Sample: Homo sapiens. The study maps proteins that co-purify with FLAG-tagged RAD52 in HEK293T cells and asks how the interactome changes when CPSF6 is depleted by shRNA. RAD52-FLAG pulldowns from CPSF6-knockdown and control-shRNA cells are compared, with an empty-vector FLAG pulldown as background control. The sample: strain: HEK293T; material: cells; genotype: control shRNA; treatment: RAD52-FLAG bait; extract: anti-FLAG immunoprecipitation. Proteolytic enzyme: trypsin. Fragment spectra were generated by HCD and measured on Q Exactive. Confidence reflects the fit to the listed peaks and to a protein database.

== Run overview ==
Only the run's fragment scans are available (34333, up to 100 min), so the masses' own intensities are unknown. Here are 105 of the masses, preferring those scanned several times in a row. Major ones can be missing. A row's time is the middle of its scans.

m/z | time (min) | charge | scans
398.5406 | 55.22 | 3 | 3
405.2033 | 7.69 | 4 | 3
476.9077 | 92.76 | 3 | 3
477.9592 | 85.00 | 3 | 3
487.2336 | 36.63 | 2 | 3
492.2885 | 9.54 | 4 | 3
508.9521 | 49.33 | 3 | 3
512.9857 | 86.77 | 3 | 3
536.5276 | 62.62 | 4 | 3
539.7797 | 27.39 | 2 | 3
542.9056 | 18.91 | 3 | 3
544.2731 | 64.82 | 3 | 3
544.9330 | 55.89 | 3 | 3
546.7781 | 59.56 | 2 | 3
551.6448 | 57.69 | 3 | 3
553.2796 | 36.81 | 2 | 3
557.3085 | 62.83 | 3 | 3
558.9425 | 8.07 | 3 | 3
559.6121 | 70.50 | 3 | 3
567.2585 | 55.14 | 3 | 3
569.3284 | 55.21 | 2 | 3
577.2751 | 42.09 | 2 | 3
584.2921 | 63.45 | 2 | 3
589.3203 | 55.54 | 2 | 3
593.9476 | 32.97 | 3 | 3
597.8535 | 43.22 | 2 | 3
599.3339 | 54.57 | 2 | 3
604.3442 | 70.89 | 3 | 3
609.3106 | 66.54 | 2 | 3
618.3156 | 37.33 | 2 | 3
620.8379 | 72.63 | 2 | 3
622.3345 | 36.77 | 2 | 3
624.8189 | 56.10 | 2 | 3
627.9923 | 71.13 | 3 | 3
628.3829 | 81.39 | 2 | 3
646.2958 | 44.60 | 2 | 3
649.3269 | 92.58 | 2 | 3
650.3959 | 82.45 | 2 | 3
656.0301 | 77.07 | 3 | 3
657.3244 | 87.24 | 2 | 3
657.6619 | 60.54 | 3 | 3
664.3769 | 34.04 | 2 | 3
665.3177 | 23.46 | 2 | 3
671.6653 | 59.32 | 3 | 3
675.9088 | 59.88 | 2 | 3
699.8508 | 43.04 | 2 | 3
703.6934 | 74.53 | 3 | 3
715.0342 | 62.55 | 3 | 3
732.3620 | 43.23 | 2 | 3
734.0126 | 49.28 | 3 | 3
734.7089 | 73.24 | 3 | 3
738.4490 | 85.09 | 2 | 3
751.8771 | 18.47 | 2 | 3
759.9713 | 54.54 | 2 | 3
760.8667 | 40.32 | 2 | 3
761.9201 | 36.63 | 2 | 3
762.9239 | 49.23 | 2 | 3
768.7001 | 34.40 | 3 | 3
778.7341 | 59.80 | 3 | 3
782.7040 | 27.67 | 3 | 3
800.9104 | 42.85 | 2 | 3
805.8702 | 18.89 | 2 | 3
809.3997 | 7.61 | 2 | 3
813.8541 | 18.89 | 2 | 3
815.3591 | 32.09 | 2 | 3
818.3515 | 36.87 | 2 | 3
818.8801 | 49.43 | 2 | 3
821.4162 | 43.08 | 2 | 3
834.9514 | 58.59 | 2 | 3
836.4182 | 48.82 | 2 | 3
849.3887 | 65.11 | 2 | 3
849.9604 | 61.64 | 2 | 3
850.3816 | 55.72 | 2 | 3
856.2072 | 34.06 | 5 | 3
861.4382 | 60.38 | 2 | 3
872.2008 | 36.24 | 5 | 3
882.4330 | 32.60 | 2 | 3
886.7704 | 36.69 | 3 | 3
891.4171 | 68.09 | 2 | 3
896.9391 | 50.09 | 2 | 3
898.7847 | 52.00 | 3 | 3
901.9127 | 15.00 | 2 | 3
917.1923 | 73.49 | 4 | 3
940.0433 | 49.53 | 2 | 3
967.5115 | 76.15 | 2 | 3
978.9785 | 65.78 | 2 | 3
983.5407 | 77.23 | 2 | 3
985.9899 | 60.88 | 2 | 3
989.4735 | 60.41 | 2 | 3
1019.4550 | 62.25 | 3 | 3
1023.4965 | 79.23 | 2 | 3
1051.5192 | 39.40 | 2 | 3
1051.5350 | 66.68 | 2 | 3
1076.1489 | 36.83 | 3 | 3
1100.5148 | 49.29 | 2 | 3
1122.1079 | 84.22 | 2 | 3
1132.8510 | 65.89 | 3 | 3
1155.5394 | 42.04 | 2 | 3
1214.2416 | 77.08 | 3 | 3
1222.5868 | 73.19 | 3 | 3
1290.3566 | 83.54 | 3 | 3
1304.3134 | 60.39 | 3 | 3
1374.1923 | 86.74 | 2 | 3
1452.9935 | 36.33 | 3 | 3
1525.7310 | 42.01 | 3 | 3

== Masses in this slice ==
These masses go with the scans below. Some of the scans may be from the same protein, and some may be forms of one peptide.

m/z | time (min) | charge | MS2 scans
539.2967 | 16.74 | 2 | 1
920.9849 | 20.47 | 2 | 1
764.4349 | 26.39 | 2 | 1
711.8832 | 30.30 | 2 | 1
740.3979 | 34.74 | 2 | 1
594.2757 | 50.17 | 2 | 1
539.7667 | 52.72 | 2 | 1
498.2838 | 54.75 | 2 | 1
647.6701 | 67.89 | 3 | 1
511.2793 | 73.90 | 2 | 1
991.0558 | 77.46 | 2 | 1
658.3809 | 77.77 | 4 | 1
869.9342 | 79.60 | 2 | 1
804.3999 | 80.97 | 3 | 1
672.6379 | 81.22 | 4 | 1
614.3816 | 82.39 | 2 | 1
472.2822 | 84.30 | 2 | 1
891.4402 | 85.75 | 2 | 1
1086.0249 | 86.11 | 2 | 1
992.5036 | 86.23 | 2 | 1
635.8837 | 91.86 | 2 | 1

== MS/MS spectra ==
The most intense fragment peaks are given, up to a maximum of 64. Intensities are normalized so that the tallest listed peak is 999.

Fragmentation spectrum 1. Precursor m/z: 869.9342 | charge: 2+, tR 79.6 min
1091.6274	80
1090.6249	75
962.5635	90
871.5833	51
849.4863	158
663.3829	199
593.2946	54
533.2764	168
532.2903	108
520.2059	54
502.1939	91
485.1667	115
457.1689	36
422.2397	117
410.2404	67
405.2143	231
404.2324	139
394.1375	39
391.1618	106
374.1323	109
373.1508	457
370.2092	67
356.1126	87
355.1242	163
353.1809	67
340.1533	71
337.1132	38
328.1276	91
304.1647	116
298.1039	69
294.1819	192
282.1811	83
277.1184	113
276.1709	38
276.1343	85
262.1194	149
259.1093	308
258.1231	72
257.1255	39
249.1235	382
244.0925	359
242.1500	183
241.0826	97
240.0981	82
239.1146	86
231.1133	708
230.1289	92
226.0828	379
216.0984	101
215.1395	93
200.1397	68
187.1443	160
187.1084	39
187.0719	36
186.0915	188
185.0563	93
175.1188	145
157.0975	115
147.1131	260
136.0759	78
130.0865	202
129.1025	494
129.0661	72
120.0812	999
Assigned peaks: 120.0812 = immonium F, 129.0661 = internal GA, 129.1025 = y1-H2O, 130.0865 = y1-NH3, 147.1131 = y1, 187.0719 = internal EG, 187.1084 = internal SV, 216.0984 = internal NE-CO, 226.0828 = internal NE-H2O, 242.1500 = internal LQ, 244.0925 = internal NE, 249.1235 = a2, 257.1255 = internal QQ, 259.1093 = b2-H2O, 262.1194 = internal FN, 276.1343 = internal QF, 276.1709 = y2-H2O, 277.1184 = b2, 294.1819 = y2, 370.2092 = internal LQQ, 373.1508 = b3-H2O, 374.1323 = b3-NH3, 391.1618 = b3, 404.2324 = y3-H2O, 405.2143 = y3-NH3, 422.2397 = y3, 502.1939 = b4-H2O, 520.2059 = b4, 532.2903 = y4-H2O, 533.2764 = y4-NH3, 663.3829 = y5, 849.4863 = y7, 962.5635 = y8, 1090.6249 = y10, 1091.6274 = y10 M+1
Likeliest peptide: EFNEEGALSVLQQFK [near certain, 99%]
Protein: Heterogeneous nuclear ribonucleoprotein R (HNRNPR, O43390)

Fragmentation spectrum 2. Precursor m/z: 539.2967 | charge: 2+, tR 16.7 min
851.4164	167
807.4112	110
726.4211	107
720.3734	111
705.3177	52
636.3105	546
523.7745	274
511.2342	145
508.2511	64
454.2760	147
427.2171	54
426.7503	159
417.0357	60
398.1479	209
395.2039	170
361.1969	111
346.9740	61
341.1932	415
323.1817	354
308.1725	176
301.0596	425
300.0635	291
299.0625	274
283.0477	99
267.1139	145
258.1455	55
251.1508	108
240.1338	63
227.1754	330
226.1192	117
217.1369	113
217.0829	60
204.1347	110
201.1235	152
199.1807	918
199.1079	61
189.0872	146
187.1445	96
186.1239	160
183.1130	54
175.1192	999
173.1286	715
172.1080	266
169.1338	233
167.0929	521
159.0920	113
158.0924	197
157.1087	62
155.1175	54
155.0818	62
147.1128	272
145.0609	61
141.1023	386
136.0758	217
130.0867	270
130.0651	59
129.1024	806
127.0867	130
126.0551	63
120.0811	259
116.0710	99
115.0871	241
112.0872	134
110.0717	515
Assigned peaks: 110.0717 = immonium H, 129.1024 = y1-H2O, 130.0867 = y1-NH3, 147.1128 = y1, 199.1807 = a2, 227.1754 = b2, 323.1817 = y2-H2O, 341.1932 = y2, 398.1479 = internal MEH, 454.2760 = y3, 511.2342 = internal LMEH, 720.3734 = y5, 851.4164 = y6
Likeliest peptide: ILMEHIH(cam)K [likely, 75%] / none of these [long shot, 25%]
Protein: Large ribosomal subunit protein eL19 (RPL19, P84098), if the peptide is right

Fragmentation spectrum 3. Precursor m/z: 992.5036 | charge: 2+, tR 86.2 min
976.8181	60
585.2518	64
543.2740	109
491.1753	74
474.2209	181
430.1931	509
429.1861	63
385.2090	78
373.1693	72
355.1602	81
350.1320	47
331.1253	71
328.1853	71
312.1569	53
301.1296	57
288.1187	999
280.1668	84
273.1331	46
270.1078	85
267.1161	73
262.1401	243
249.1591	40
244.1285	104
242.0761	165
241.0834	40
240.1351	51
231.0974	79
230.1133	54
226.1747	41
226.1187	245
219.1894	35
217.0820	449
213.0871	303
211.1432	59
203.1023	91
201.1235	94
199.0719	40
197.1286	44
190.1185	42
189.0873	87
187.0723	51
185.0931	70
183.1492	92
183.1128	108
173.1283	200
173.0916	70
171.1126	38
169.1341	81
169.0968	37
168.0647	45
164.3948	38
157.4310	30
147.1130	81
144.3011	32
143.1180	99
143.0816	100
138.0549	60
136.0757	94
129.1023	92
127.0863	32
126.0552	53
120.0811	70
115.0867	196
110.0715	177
Assigned peaks: 110.0715 = immonium H, 115.0867 = a1, 129.1023 = y1-H2O, 136.0757 = immonium Y, 143.0816 = b1, 147.1130 = y1, 226.1187 = b2-H2O, 244.1285 = b2, 262.1401 = y2, 270.1078 = internal TEG-H2O, 288.1187 = internal TEG, 328.1853 = internal LVD, 355.1602 = b3-H2O, 373.1693 = b3, 385.2090 = internal GLVD, 429.1861 = internal YHQ, 430.1931 = b4, 474.2209 = y4, 543.2740 = b5, 585.2518 = y5-NH3
Likeliest peptide: (carb)-VTEGLVDVILYHQPDDK [very likely, 85%] / none of these [long shot, 15%]
Protein: Heterogeneous nuclear ribonucleoprotein R (HNRNPR, O43390)

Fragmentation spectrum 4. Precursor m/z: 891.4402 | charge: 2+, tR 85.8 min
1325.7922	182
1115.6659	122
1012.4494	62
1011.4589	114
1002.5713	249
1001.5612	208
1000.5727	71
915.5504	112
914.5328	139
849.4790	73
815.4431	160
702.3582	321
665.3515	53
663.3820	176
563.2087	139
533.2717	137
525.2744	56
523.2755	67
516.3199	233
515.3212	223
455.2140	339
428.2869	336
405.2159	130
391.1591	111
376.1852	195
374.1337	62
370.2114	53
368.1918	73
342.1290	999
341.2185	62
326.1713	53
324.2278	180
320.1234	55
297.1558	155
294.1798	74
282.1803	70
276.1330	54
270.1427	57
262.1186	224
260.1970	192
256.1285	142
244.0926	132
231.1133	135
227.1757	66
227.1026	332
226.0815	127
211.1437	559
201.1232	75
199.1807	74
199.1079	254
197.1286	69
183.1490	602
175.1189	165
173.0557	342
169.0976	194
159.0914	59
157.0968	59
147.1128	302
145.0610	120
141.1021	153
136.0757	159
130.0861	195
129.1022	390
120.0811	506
Against scan 1, this peptide measures about 43.01 Da heavier. Shared peaks include that scan's y1, y2, y5 and y7. Moved by the same mass: that scan's b2 to 320.1234, b4 to 563.2087.
Assigned peaks: 120.0811 = immonium F, 129.1022 = y1-H2O, 130.0861 = y1-NH3, 145.0610 = a1, 147.1128 = y1, 173.0557 = b1, 294.1798 = y2, 320.1234 = b2, 405.2159 = y3-NH3, 533.2717 = y4-NH3, 563.2087 = b4, 663.3820 = y5, 849.4790 = y7
Likeliest peptide: (carb)-EFNEEGALSVLQQFK [very likely, 90%]
Protein: Heterogeneous nuclear ribonucleoprotein R (HNRNPR, O43390)

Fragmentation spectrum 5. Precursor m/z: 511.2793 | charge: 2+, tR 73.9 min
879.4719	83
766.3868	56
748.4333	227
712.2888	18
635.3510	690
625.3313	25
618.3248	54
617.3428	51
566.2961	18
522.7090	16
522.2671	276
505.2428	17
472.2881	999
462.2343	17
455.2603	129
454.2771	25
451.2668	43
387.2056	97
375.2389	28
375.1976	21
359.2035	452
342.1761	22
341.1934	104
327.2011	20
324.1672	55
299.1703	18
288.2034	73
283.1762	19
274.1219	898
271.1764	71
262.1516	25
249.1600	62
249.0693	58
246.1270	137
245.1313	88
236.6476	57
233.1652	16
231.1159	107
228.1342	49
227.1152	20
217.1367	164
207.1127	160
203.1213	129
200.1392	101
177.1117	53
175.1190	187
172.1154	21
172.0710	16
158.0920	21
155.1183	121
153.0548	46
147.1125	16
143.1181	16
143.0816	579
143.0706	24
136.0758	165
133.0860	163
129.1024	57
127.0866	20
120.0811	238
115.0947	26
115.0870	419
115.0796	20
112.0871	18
Assigned peaks: 112.0871 = immonium R-NH3, 115.0870 = a1, 136.0758 = immonium Y, 143.0816 = b1, 217.1367 = internal ML-CO, 228.1342 = y4-NH3 2+, 236.6476 = y4 2+, 245.1313 = internal ML, 246.1270 = a2, 271.1764 = y2-NH3, 274.1219 = b2, 288.2034 = y2, 341.1934 = internal PSR, 375.2389 = y3, 387.2056 = b3, 454.2771 = y4-H2O, 455.2603 = y4-NH3, 472.2881 = y4, 617.3428 = y5-H2O, 618.3248 = y5-NH3, 635.3510 = y5, 748.4333 = y6, 879.4719 = y7
Likeliest peptide: (carb)-VMLYPSRI [very likely, 90%]
Protein: Large ribosomal subunit protein eL33 (RPL35A, P18077)

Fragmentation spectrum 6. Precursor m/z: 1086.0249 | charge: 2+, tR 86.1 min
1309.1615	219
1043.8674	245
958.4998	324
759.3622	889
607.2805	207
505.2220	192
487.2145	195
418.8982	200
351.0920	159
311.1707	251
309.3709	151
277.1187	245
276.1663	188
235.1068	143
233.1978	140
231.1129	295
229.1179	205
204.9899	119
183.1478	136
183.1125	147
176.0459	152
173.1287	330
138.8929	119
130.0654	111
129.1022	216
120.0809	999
Assigned peaks: 120.0809 = immonium F, 229.1179 = internal LD, 276.1663 = y2, 277.1187 = b2, 487.2145 = b4-H2O, 505.2220 = b4, 759.3622 = y6, 958.4998 = y8
Likeliest peptide: EFLDFFWDIAKPEQETR [very likely, 90%]
Protein: Myb-binding protein 1A (MYBBP1A, Q9BQG0)

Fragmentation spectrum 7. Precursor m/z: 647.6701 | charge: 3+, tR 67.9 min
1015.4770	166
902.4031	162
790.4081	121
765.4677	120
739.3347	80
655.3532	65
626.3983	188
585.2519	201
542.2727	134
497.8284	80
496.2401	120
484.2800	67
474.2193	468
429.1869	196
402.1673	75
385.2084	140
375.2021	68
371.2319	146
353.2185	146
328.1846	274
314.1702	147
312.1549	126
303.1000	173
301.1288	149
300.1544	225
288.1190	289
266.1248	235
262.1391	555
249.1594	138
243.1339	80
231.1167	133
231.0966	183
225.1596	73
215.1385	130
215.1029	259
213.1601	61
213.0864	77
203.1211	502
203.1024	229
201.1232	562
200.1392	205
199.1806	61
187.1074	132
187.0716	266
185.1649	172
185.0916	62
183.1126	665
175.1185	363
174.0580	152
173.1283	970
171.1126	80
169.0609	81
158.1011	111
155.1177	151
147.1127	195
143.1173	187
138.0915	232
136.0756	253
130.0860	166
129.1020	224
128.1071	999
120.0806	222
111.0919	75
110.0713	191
Relative to scan 3, this peptide measures about 43.00 Da lighter. The peaks in common include scan 3's y1, y2 and y4. Shifted by that mass: scan 3's b2 to 201.1232.
Assigned peaks: 110.0713 = immonium H, 129.1020 = y1-H2O, 130.0860 = y1-NH3, 136.0756 = immonium Y, 147.1127 = y1, 173.1283 = a2, 183.1126 = b2-H2O, 201.1232 = b2, 262.1391 = y2, 288.1190 = internal TEG, 300.1544 = internal EGL, 312.1549 = b3-H2O, 314.1702 = internal VDV, 328.1846 = internal LVD, 385.2084 = internal GLVD, 429.1869 = internal YHQ, 474.2193 = y4, 542.2727 = internal LYHQ, 585.2519 = y5-NH3, 739.3347 = y6, 902.4031 = y7, 1015.4770 = y8
Likeliest peptide: VTEGLVDVILYHQPDDK [very likely, 90%]
Protein: Heterogeneous nuclear ribonucleoprotein R (HNRNPR, O43390)

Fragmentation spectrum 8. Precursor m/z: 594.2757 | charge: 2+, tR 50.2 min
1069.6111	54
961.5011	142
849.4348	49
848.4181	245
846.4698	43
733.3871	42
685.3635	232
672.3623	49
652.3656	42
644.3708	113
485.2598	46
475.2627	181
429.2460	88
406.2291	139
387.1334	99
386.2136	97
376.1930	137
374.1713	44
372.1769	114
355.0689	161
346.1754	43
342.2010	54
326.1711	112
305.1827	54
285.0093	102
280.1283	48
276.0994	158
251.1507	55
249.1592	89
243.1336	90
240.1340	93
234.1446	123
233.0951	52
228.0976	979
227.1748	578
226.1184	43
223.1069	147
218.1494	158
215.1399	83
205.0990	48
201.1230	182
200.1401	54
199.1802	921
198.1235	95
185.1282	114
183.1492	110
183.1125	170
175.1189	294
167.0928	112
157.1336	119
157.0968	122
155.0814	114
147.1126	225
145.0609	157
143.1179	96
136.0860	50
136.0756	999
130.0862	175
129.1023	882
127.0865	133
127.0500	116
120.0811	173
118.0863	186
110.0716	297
Assigned peaks: 120.0811 = immonium F, 129.1023 = y1-H2O, 130.0862 = y1-NH3, 145.0609 = a1, 147.1126 = y1, 234.1446 = y2, 276.0994 = a2, 305.1827 = y3, 387.1334 = b3-H2O, 406.2291 = y4, 652.3656 = y6
Likeliest peptide: (cam)-DMTMFVTASK [long shot, 30%] / none of these [likely, 70%]
Protein: Eukaryotic translation initiation factor 3 subunit I (EIF3I, Q13347), if the peptide is right

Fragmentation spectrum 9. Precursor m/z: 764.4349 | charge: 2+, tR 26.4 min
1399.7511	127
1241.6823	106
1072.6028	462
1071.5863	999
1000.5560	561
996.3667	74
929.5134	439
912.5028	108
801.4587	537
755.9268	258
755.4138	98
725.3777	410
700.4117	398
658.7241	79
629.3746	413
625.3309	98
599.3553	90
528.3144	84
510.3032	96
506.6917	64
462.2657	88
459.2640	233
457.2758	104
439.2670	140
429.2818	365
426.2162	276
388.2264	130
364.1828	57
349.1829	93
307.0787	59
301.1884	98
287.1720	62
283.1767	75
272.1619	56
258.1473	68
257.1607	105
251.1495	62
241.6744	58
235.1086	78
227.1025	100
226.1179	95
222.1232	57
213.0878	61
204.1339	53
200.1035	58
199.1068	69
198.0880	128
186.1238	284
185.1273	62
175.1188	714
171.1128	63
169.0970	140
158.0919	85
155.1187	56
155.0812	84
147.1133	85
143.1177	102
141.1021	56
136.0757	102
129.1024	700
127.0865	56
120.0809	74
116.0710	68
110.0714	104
Assigned peaks: 143.1177 = internal GI-CO, 158.0919 = y1-NH3, 169.0970 = b2-NH3, 171.1128 = internal GI, 175.1188 = y1, 185.1273 = internal IA, 186.1238 = b2, 200.1035 = internal AQ, 272.1619 = internal TGI, 287.1720 = b3, 388.2264 = y4, 429.2818 = a5, 439.2670 = b5-H2O, 457.2758 = b5, 459.2640 = y5, 510.3032 = b6-H2O, 528.3144 = b6, 599.3553 = b7, 629.3746 = y7, 700.4117 = y8, 755.9268 = precursor-NH3 2+, 801.4587 = y9, 912.5028 = y10-NH3, 929.5134 = y10, 1000.5560 = y11, 1071.5863 = y12, 1241.6823 = y14, 1399.7511 = y16
Likeliest peptide: KGTGIAAQTAGIAAAAR [near certain, 99%]
Protein: Small ribosomal subunit protein uS11m (MRPS11, P82912)

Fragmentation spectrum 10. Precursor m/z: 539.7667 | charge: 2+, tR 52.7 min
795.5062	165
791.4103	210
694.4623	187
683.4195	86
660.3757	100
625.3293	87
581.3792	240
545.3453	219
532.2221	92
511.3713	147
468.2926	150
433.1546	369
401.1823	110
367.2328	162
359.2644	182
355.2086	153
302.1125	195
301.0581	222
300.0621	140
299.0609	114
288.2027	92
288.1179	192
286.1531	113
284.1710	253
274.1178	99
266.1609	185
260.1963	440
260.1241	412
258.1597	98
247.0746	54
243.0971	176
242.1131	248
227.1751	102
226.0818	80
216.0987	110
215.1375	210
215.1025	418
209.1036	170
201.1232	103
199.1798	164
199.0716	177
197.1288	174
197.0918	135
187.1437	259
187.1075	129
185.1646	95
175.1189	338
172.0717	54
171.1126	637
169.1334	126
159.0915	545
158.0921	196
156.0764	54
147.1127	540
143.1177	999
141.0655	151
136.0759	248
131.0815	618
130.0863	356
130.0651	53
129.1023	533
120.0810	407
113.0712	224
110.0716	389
Assigned peaks: 129.1023 = y1-H2O, 130.0863 = y1-NH3, 131.0815 = a1, 147.1127 = y1, 159.0915 = immonium W, 260.1241 = a2, 260.1963 = y2, 288.1179 = b2, 359.2644 = y3, 401.1823 = internal DWV, 433.1546 = internal MDW, 532.2221 = internal MDWV, 545.3453 = y4, 660.3757 = y5, 791.4103 = y6
Likeliest peptide: (cam)-TEMDWVLK [likely, 70%] / none of these [long shot, 30%]
Protein: Heterogeneous nuclear ribonucleoprotein F (HNRNPF, P52597), if the peptide is right

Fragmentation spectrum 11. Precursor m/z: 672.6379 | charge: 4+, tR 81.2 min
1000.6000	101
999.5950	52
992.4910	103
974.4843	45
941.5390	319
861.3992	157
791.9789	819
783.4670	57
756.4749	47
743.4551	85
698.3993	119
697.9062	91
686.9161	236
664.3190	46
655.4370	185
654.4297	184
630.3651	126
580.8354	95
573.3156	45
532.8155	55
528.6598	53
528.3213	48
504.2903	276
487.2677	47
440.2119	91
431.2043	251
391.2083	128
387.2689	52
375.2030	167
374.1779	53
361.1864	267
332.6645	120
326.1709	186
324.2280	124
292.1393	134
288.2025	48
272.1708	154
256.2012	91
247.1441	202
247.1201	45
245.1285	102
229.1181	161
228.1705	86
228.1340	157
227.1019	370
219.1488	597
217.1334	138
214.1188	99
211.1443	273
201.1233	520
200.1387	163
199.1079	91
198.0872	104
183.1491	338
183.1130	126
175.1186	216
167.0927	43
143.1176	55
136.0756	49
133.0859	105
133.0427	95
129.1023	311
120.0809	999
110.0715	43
Assigned peaks: 110.0715 = immonium H, 133.0427 = immonium C(cam), 167.0927 = a1, 175.1186 = y1, 272.1708 = y2, 292.1393 = b2, 324.2280 = internal LLP, 332.6645 = b5 2+, 391.2083 = b3, 431.2043 = b7-H2O 2+, 440.2119 = b7 2+, 504.2903 = b4, 528.3213 = y14 3+, 528.6598 = y14 3+ M+1, 580.8354 = y10 2+, 630.3651 = y11 2+, 664.3190 = b5, 686.9161 = y12 2+, 743.4551 = y13 2+, 783.4670 = y14-NH3 2+, 791.9789 = y14 2+, 861.3992 = b7-H2O, 974.4843 = b8-H2O, 992.4910 = b8
Likeliest peptide: (cam)-HPVLC(cam)QSLLPILVQHITGPVRPR [toss-up, 45%] / H(cam)PVLC(cam)QSLLPILVQHITGPVRPR [long shot, 25%] / none of these [long shot, 30%]
Protein: Myb-binding protein 1A (MYBBP1A, Q9BQG0), if the peptide is right

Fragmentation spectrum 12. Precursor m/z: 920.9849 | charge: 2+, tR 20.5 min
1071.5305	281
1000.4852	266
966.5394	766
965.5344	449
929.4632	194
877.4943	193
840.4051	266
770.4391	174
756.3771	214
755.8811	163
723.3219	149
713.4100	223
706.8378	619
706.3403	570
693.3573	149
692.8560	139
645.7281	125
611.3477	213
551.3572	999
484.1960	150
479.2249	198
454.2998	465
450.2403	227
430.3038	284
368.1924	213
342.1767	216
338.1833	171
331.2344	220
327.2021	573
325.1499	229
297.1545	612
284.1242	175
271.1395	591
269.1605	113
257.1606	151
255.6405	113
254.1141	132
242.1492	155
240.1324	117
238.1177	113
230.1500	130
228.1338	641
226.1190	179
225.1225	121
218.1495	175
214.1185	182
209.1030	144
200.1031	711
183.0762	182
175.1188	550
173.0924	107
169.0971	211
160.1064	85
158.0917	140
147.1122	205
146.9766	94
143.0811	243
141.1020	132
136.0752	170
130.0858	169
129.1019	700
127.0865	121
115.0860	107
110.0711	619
Assigned peaks: 110.0711 = immonium H, 129.1019 = y1-H2O, 130.0858 = y1-NH3, 147.1122 = y1, 200.1031 = internal AAG, 214.1185 = internal AAA, 218.1495 = y2, 225.1225 = b2-NH3, 226.1190 = internal AGP, 242.1492 = b2, 271.1395 = internal AAAG, 284.1242 = internal PGE, 297.1545 = internal AAGP, 331.2344 = y3, 430.3038 = y4, 450.2403 = b4, 706.3403 = b15 2+, 706.8378 = b15 2+ M+1, 713.4100 = y7, 755.8811 = b16 2+, 756.3771 = y16-NH3 2+, 770.4391 = y8, 840.4051 = b8-H2O, 929.4632 = b9, 965.5344 = y11-H2O, 966.5394 = y11-NH3, 1000.4852 = b10, 1071.5305 = b11
Likeliest peptide: LQAHEAAHAAAGPGEVLAK [near certain, 99%]
Protein: Zinc finger protein 574 (ZNF574, Q6ZN55)

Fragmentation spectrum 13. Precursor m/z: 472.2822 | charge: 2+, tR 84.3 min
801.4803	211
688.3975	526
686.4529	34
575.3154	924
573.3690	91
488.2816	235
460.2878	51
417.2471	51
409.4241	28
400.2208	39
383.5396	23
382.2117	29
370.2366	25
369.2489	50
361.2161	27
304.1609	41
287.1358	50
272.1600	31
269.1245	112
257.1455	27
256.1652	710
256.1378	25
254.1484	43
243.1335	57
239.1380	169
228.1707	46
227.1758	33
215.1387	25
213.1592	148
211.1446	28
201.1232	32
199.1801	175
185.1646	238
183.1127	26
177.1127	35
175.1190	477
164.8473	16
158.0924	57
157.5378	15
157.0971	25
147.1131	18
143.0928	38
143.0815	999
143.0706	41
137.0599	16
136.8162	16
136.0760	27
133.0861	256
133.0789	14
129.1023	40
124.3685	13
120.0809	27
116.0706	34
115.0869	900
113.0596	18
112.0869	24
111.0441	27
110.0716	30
Assigned peaks: 112.0869 = immonium R-NH3, 115.0869 = a2, 143.0815 = b2, 158.0924 = y1-NH3, 175.1190 = y1, 199.1801 = internal LL-CO, 227.1758 = internal LL, 228.1707 = a3, 256.1652 = b3, 369.2489 = b4, 575.3154 = y4, 688.3975 = y5, 801.4803 = y6
Likeliest peptide: AALLM(ox)PRR [toss-up, 40%] / none of these [toss-up, 60%]
Protein: Regulator of G-protein signaling 8 (RGS8, P57771), if the peptide is right

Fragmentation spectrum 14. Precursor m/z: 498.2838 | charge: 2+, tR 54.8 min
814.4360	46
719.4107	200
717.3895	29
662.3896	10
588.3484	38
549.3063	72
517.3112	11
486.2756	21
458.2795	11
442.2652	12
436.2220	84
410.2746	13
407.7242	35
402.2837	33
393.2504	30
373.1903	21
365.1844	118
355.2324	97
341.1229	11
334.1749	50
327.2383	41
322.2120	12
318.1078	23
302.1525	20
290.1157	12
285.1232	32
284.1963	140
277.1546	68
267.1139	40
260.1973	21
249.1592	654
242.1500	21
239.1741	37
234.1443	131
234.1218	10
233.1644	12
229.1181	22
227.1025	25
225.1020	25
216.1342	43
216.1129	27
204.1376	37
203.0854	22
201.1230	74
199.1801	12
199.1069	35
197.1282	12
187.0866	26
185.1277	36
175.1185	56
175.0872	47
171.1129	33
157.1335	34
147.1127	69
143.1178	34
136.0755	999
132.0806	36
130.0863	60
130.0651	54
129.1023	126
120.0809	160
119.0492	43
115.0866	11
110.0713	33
Assigned peaks: 129.1023 = y1-H2O, 130.0863 = y1-NH3, 136.0755 = immonium Y, 143.1178 = internal LG-CO, 147.1127 = y1, 157.1335 = internal LA-CO, 171.1129 = internal LG, 185.1277 = internal LA, 203.0854 = internal AM, 216.1342 = y2-H2O, 234.1443 = y2, 249.1592 = a2, 277.1546 = b2, 284.1963 = internal LGL, 290.1157 = internal AMS, 334.1749 = b3, 355.2324 = internal GLLA, 365.1844 = y3, 436.2220 = y4, 549.3063 = y5, 662.3896 = y6, 719.4107 = y7
Likeliest peptide: YLGLLAMSK [near certain, 99%]
Protein: AP-3 complex subunit delta-1 (AP3D1, O14617)

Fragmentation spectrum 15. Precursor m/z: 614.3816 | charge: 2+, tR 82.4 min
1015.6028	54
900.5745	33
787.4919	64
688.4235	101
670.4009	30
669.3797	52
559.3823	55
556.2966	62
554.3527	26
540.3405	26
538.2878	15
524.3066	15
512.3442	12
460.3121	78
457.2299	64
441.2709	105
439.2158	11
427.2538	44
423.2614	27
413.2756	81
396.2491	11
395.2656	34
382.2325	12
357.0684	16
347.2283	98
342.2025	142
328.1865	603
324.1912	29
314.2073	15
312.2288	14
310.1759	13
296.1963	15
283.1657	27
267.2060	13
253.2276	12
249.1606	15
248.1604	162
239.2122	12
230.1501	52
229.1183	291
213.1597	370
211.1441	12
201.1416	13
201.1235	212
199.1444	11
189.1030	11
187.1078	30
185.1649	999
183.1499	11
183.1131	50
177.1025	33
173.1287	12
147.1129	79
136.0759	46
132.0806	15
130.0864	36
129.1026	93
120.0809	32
Assigned peaks: 129.1026 = y1-H2O, 130.0864 = y1-NH3, 147.1129 = y1, 173.1287 = internal VT-CO, 183.1131 = internal VT-H2O, 185.1649 = a2, 201.1235 = internal VT, 213.1597 = b2, 229.1183 = internal LD, 230.1501 = y2-H2O, 248.1604 = y2, 296.1963 = internal LVT-H2O, 310.1759 = b3-H2O, 312.2288 = internal VLV, 314.2073 = internal LVT, 328.1865 = b3, 342.2025 = internal LDL, 347.2283 = y3, 413.2756 = a4, 423.2614 = b4-H2O, 441.2709 = b4, 457.2299 = internal DLVE, 460.3121 = y4, 512.3442 = a5, 540.3405 = b5, 559.3823 = y5, 669.3797 = b6, 688.4235 = y6, 787.4919 = y7, 900.5745 = y8, 1015.6028 = y9
Likeliest peptide: VLDLVEVLVTK [near certain, 99%]
Protein: Myb-binding protein 1A (MYBBP1A, Q9BQG0)

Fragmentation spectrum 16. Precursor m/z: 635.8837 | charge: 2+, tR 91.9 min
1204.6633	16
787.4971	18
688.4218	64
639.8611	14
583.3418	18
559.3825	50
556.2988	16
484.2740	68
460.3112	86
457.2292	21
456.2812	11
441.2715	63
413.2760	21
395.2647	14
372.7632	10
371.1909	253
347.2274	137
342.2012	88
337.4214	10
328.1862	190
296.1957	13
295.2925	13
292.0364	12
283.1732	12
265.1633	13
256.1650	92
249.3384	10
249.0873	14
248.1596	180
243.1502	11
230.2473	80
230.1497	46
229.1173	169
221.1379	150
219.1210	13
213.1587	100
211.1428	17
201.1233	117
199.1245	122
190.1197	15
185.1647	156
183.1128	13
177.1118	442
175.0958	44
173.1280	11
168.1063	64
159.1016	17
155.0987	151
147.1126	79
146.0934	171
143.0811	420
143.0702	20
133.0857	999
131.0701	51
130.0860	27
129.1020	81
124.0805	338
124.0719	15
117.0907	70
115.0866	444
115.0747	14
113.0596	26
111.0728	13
Against scan 15, the neutral mass is about 43.00 Da heavier. The peaks in common include scan 15's y1, y2, y3, y4, y5, y6 and y7. Shifted by that mass: scan 15's b2 to 256.1650, b3 to 371.1909, b4 to 484.2740, b5 to 583.3418.
Assigned peaks: 115.0866 = a1, 129.1020 = y1-H2O, 130.0860 = y1-NH3, 143.0811 = b1, 147.1126 = y1, 230.1497 = y2-H2O, 248.1596 = y2, 256.1650 = b2, 328.1862 = internal DLV, 342.2012 = internal LDL, 347.2274 = y3, 371.1909 = b3, 413.2760 = internal VLVT, 441.2715 = internal LDLV, 456.2812 = a4, 457.2292 = internal DLVE, 460.3112 = y4, 484.2740 = b4, 559.3825 = y5, 583.3418 = b5, 688.4218 = y6, 787.4971 = y7
Likeliest peptide: (carb)-VLDLVEVLVTK [very likely, 90%]
Protein: Myb-binding protein 1A (MYBBP1A, Q9BQG0)

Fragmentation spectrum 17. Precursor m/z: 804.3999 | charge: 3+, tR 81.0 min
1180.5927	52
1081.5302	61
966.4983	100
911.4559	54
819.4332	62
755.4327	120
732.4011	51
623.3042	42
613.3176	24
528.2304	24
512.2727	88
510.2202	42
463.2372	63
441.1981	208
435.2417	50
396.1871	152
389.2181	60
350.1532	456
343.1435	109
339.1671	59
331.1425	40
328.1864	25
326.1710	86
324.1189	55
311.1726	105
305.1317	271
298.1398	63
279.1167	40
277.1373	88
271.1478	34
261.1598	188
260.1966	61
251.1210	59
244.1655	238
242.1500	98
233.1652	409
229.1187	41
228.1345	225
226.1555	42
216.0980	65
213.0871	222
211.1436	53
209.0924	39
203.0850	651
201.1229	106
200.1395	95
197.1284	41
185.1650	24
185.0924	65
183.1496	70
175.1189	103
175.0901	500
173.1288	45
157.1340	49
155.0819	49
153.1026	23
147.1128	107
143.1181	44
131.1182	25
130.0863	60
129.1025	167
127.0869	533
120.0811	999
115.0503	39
Assigned peaks: 120.0811 = immonium F, 129.1025 = y1-H2O, 130.0863 = y1-NH3, 147.1128 = y1, 175.0901 = a2, 203.0850 = b2, 326.1710 = internal PDL, 328.1864 = internal LVD, 350.1532 = b3, 389.2181 = internal FLQ, 435.2417 = a4, 441.1981 = internal PDLD, 463.2372 = b4, 528.2304 = internal PDLDS, 732.4011 = y6, 819.4332 = y7, 966.4983 = y8, 1081.5302 = y9, 1180.5927 = y10
Likeliest peptide: AMFLQPDLDSLVDFSTNNQKK [very likely, 90%]
Protein: Myb-binding protein 1A (MYBBP1A, Q9BQG0)

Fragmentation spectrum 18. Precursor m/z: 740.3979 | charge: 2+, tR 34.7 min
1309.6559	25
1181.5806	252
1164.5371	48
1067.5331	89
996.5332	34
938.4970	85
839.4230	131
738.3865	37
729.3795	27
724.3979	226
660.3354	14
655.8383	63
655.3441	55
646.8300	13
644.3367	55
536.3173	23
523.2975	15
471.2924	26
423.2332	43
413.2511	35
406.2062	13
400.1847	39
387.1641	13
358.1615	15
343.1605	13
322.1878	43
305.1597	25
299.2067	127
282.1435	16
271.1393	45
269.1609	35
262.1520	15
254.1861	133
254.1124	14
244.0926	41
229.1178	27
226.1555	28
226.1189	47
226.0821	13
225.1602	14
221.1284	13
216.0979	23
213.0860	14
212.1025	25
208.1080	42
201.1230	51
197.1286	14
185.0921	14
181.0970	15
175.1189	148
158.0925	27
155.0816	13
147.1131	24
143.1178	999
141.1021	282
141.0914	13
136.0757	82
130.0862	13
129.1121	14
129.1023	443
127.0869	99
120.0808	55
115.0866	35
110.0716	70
Assigned peaks: 120.0808 = immonium F, 129.1121 = immonium R, 143.1178 = a1, 158.0925 = y1-NH3, 175.1189 = y1, 201.1230 = internal EV-CO, 216.0979 = internal NE-CO, 226.0821 = internal NE-H2O, 229.1178 = internal EV, 244.0926 = internal NE, 299.2067 = b2, 305.1597 = y2-NH3, 322.1878 = y2, 343.1605 = internal NEV, 406.2062 = y3-NH3, 413.2511 = b3, 423.2332 = y3, 536.3173 = y4, 644.3367 = b11-H2O 2+, 646.8300 = y11-NH3 2+, 655.3441 = y11 2+, 724.3979 = y6, 738.3865 = b6-H2O, 839.4230 = y7, 938.4970 = y8, 1067.5331 = y9, 1164.5371 = y10-NH3, 1181.5806 = y10, 1309.6559 = y11
Likeliest peptide: (cam)-IKNEVDSTLTFR [very likely, 85%] / none of these [long shot, 15%]
Protein: Succinate dehydrogenase [ubiquinone] iron-sulfur subunit, mitochondrial (SDHB, P21912)

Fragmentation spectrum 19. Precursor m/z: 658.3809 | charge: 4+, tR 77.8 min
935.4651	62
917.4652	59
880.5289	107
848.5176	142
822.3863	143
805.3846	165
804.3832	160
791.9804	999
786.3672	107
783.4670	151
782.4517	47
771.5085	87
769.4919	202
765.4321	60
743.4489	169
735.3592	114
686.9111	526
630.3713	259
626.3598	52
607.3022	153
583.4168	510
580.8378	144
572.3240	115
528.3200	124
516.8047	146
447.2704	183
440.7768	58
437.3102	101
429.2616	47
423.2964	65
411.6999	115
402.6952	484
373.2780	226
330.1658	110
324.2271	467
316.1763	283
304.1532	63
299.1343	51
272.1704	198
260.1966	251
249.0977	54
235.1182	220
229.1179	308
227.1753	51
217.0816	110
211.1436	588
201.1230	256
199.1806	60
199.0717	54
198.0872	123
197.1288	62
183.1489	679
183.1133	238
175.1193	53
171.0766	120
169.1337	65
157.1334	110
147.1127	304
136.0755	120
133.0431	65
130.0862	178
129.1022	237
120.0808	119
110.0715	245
Assigned peaks: 110.0715 = immonium H, 133.0431 = immonium C(cam), 169.1337 = internal PV-CO, 175.1193 = y1, 183.1133 = internal SL-H2O, 183.1489 = internal LP-CO, 197.1288 = internal PV, 199.1806 = internal LL-CO, 201.1230 = internal SL, 211.1436 = internal LP, 227.1753 = internal LL, 235.1182 = b2, 272.1704 = y2, 304.1532 = b5 2+, 316.1763 = b3-H2O, 324.2271 = internal LLP, 402.6952 = b7-H2O 2+, 411.6999 = b7 2+, 423.2964 = internal PILV, 429.2616 = b4-H2O, 437.3102 = internal LLPI, 447.2704 = b4, 516.8047 = y9 2+, 528.3200 = y14 3+, 572.3240 = y10-NH3 2+, 580.8378 = y10 2+, 607.3022 = b5, 630.3713 = y11 2+, 686.9111 = y12 2+, 735.3592 = b6, 743.4489 = y13 2+, 765.4321 = y7-NH3, 782.4517 = y7, 783.4670 = y14-NH3 2+, 791.9804 = y14 2+, 804.3832 = b7-H2O, 805.3846 = b7-H2O M+1, 822.3863 = b7, 848.5176 = y15 2+, 917.4652 = b8-H2O, 935.4651 = b8
Likeliest peptide: HPVLC(cam)QSLLPILVQHITGPVRPR [near certain, 99%]
Protein: Myb-binding protein 1A (MYBBP1A, Q9BQG0)

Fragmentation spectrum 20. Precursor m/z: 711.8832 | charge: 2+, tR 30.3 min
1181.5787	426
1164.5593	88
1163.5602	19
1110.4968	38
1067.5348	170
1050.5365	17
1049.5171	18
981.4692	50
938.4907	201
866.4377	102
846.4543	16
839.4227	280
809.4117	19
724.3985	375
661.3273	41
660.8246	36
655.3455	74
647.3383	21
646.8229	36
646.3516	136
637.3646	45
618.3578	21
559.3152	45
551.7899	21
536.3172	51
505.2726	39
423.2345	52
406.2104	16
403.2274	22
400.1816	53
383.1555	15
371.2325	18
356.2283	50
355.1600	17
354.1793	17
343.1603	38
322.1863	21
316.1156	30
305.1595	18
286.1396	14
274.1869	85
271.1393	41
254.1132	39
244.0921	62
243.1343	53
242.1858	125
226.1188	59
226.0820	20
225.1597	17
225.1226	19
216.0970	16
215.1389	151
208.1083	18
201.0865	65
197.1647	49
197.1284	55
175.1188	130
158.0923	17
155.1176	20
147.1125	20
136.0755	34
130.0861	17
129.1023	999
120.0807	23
Against scan 18, the neutral mass is about 57.03 Da lighter. Shared peaks include that scan's y3, y4, y6, y7, y8, y9, y10 and y11 2+. Shifted by that mass: that scan's b3 to 356.2283.
Assigned peaks: 120.0807 = immonium F, 158.0923 = y1-NH3, 175.1188 = y1, 197.1284 = internal TL-H2O, 215.1389 = internal TL, 216.0970 = internal NE-CO, 225.1597 = b2-NH3, 226.0820 = internal NE-H2O, 242.1858 = b2, 244.0921 = internal NE, 305.1595 = y2-NH3, 322.1863 = y2, 343.1603 = internal NEV, 356.2283 = b3, 406.2104 = y3-NH3, 423.2345 = y3, 536.3172 = y4, 637.3646 = y5, 646.8229 = y11-NH3 2+, 655.3455 = y11 2+, 724.3985 = y6, 839.4227 = y7, 938.4907 = y8, 1049.5171 = y9-H2O, 1067.5348 = y9, 1163.5602 = y10-H2O, 1164.5593 = y10-NH3, 1181.5787 = y10
Likeliest peptide: IKNEVDSTLTFR [near certain, 99%]
Protein: Succinate dehydrogenase [ubiquinone] iron-sulfur subunit, mitochondrial (SDHB, P21912)
Likely interfering peptide: ELAEDGYSGVEVR [z=2] - 243.1343 = b2, 274.1869 = y2, 403.2274 = y3, 559.3152 = y5, 646.3516 = y6, 809.4117 = y7, 866.4377 = y8, 1110.4968 = y10

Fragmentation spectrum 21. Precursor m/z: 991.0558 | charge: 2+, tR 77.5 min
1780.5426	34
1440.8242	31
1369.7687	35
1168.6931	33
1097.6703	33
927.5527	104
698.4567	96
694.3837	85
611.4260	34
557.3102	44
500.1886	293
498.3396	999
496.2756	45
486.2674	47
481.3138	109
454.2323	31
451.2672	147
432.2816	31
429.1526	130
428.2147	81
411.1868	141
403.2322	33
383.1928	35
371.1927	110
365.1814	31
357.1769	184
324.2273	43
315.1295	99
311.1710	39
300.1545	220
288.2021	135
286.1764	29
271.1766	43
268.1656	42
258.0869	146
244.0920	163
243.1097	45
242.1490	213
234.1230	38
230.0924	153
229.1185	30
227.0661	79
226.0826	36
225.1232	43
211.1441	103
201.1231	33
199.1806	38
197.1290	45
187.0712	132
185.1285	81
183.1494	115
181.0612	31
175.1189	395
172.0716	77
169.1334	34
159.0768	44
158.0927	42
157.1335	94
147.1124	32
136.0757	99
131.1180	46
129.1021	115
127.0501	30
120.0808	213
Assigned peaks: 157.1335 = internal AL-CO, 158.0927 = y1-NH3, 159.0768 = internal AS, 175.1189 = y1, 183.1494 = internal IP-CO, 185.1285 = internal AL, 187.0712 = internal DA, 201.1231 = internal SI, 211.1441 = internal IP, 225.1232 = b2-NH3, 242.1490 = b2, 243.1097 = internal NAG, 244.0920 = internal QD, 271.1766 = y2-NH3, 288.2021 = y2, 300.1545 = internal DAL, 315.1295 = internal QDA, 324.2273 = internal IPI, 357.1769 = b3, 371.1927 = internal DALA, 411.1868 = b4-NH3, 428.2147 = b4, 481.3138 = y4-NH3, 498.3396 = y4, 611.4260 = y5, 698.4567 = y6, 927.5527 = y8, 1097.6703 = y10, 1168.6931 = y11, 1369.7687 = y13, 1440.8242 = y14
Likeliest peptide: LQDALASNAGLTQSIPILR [near certain, 99%]
Protein: Protein PRRC2B (PRRC2B, Q5JSZ5)

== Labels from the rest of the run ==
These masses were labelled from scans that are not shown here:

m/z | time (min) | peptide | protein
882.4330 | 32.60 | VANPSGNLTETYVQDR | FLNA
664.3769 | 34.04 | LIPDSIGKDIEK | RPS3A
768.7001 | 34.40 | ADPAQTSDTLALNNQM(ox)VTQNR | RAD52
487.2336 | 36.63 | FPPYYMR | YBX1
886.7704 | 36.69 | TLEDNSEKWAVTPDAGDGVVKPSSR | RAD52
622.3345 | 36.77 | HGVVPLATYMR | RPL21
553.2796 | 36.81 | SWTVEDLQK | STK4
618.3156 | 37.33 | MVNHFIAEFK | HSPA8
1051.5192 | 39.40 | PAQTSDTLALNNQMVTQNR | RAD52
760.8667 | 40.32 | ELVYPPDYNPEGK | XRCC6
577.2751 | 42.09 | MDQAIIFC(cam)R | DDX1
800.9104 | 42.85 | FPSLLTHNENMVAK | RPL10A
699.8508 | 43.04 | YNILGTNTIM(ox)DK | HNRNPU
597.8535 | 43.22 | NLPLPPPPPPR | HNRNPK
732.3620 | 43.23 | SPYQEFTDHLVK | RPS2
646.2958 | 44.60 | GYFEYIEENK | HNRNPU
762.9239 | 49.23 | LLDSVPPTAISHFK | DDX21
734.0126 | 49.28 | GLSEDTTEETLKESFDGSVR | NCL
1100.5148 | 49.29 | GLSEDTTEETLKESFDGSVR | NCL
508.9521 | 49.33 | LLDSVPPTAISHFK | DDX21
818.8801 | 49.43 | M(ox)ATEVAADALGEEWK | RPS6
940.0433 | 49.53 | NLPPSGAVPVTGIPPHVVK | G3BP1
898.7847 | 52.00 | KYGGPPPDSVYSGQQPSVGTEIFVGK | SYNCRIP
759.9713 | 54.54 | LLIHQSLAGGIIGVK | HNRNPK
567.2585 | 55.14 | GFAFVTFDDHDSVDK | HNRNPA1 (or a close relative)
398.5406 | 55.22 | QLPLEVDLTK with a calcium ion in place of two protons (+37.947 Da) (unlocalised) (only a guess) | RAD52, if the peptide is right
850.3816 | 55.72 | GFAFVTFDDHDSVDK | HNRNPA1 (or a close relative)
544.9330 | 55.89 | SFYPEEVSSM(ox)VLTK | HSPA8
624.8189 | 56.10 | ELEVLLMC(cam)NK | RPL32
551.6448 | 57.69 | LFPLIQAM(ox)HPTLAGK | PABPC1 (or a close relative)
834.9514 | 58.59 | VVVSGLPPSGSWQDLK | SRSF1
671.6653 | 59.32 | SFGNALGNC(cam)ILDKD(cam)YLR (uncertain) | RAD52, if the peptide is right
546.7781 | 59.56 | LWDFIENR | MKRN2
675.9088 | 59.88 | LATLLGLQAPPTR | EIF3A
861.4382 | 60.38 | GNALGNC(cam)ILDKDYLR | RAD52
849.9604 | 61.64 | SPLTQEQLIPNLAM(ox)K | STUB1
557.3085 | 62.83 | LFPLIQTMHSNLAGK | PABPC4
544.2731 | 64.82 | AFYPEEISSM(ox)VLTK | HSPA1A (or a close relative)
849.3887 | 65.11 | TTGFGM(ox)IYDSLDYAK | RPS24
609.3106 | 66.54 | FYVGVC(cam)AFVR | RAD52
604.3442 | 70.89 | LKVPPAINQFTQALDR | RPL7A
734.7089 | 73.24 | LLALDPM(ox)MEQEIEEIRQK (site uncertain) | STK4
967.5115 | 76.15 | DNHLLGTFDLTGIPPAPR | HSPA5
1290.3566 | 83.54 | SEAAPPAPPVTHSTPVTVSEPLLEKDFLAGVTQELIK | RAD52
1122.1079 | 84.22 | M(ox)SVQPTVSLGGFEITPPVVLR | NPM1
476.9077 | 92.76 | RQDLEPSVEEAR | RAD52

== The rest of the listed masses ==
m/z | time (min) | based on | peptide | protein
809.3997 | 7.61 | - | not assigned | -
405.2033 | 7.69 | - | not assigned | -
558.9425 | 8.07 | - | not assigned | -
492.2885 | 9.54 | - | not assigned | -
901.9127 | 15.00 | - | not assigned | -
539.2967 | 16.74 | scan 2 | ILMEHIH(cam)K (uncertain) | RPL19, if the peptide is right
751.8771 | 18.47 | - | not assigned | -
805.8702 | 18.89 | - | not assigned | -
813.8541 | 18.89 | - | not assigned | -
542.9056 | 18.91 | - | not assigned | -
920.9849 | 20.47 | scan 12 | LQAHEAAHAAAGPGEVLAK | ZNF574
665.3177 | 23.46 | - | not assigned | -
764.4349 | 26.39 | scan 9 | KGTGIAAQTAGIAAAAR | MRPS11
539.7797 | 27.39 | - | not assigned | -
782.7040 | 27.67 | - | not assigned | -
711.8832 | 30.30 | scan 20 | IKNEVDSTLTFR | SDHB
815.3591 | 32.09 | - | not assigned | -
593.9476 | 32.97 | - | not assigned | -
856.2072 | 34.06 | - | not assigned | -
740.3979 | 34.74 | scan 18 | (cam)-IKNEVDSTLTFR | SDHB
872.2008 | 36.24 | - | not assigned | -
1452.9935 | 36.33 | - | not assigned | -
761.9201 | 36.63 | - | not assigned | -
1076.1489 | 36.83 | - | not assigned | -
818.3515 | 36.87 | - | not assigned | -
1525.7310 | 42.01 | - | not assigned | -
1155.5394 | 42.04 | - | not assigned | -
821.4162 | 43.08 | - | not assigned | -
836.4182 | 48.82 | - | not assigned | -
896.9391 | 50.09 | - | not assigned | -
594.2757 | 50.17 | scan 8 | (cam)-DMTMFVTASK (only a guess) | EIF3I, if the peptide is right
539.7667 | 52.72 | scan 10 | (cam)-TEMDWVLK (uncertain) | HNRNPF, if the peptide is right
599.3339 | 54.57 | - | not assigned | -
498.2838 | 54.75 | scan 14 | YLGLLAMSK | AP3D1
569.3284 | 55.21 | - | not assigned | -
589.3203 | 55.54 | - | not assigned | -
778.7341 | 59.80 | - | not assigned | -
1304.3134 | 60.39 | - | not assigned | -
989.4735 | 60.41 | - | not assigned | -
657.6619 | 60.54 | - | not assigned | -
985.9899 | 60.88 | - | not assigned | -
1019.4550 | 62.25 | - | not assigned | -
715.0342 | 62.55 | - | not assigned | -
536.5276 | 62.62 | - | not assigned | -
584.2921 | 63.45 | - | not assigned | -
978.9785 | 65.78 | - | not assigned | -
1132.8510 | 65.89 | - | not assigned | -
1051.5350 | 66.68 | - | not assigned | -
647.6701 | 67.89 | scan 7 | VTEGLVDVILYHQPDDK | HNRNPR
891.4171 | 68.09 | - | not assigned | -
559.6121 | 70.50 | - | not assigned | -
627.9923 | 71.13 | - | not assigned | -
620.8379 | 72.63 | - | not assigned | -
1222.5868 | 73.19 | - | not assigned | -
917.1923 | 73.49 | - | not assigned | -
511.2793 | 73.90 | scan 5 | (carb)-VMLYPSRI | RPL35A
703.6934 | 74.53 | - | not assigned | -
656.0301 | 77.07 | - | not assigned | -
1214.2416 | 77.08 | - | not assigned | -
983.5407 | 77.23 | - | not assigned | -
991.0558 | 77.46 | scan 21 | LQDALASNAGLTQSIPILR | PRRC2B
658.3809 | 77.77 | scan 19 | HPVLC(cam)QSLLPILVQHITGPVRPR | MYBBP1A
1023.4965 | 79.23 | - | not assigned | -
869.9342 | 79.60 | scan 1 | EFNEEGALSVLQQFK | HNRNPR
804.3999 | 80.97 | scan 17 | AMFLQPDLDSLVDFSTNNQKK | MYBBP1A
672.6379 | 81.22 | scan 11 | (cam)-HPVLC(cam)QSLLPILVQHITGPVRPR (only a guess) | MYBBP1A, if the peptide is right
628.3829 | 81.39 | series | likely a PEG-type polymer or detergent, one of a series 44.026 Da apart in neutral mass | -
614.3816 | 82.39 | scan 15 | VLDLVEVLVTK | MYBBP1A
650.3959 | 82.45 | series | likely a PEG-type polymer or detergent, one of a series 44.026 Da apart in neutral mass | -
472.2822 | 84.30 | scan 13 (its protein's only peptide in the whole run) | AALLM(ox)PRR (only a guess) | RGS8, if the peptide is right (rests on one peptide)
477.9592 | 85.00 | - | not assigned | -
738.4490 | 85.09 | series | likely a PEG-type polymer or detergent, one of a series 44.026 Da apart in neutral mass | -
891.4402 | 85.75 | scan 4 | (carb)-EFNEEGALSVLQQFK | HNRNPR
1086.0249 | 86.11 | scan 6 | EFLDFFWDIAKPEQETR | MYBBP1A
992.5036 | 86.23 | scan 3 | (carb)-VTEGLVDVILYHQPDDK | HNRNPR
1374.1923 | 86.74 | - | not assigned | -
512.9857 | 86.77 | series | likely a PEG-type polymer or detergent, one of a series 44.026 Da apart in neutral mass | -
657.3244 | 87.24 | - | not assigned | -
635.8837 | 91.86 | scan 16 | (carb)-VLDLVEVLVTK | MYBBP1A
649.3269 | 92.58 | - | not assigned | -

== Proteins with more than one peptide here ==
- Scans 1, 3, 4 and 7: 2 peptides of Heterogeneous nuclear ribonucleoprotein R (HNRNPR, O43390). These scans cover residues 70-84 and 269-285 of its 633 residues.
- Scans 6, 15, 16, 17 and 19: 4 peptides of Myb-binding protein 1A (MYBBP1A, Q9BQG0). These scans cover residues 34-50, 412-432, 828-838 and 1005-1027 of its 1328 residues. Scan 11 may belong here too.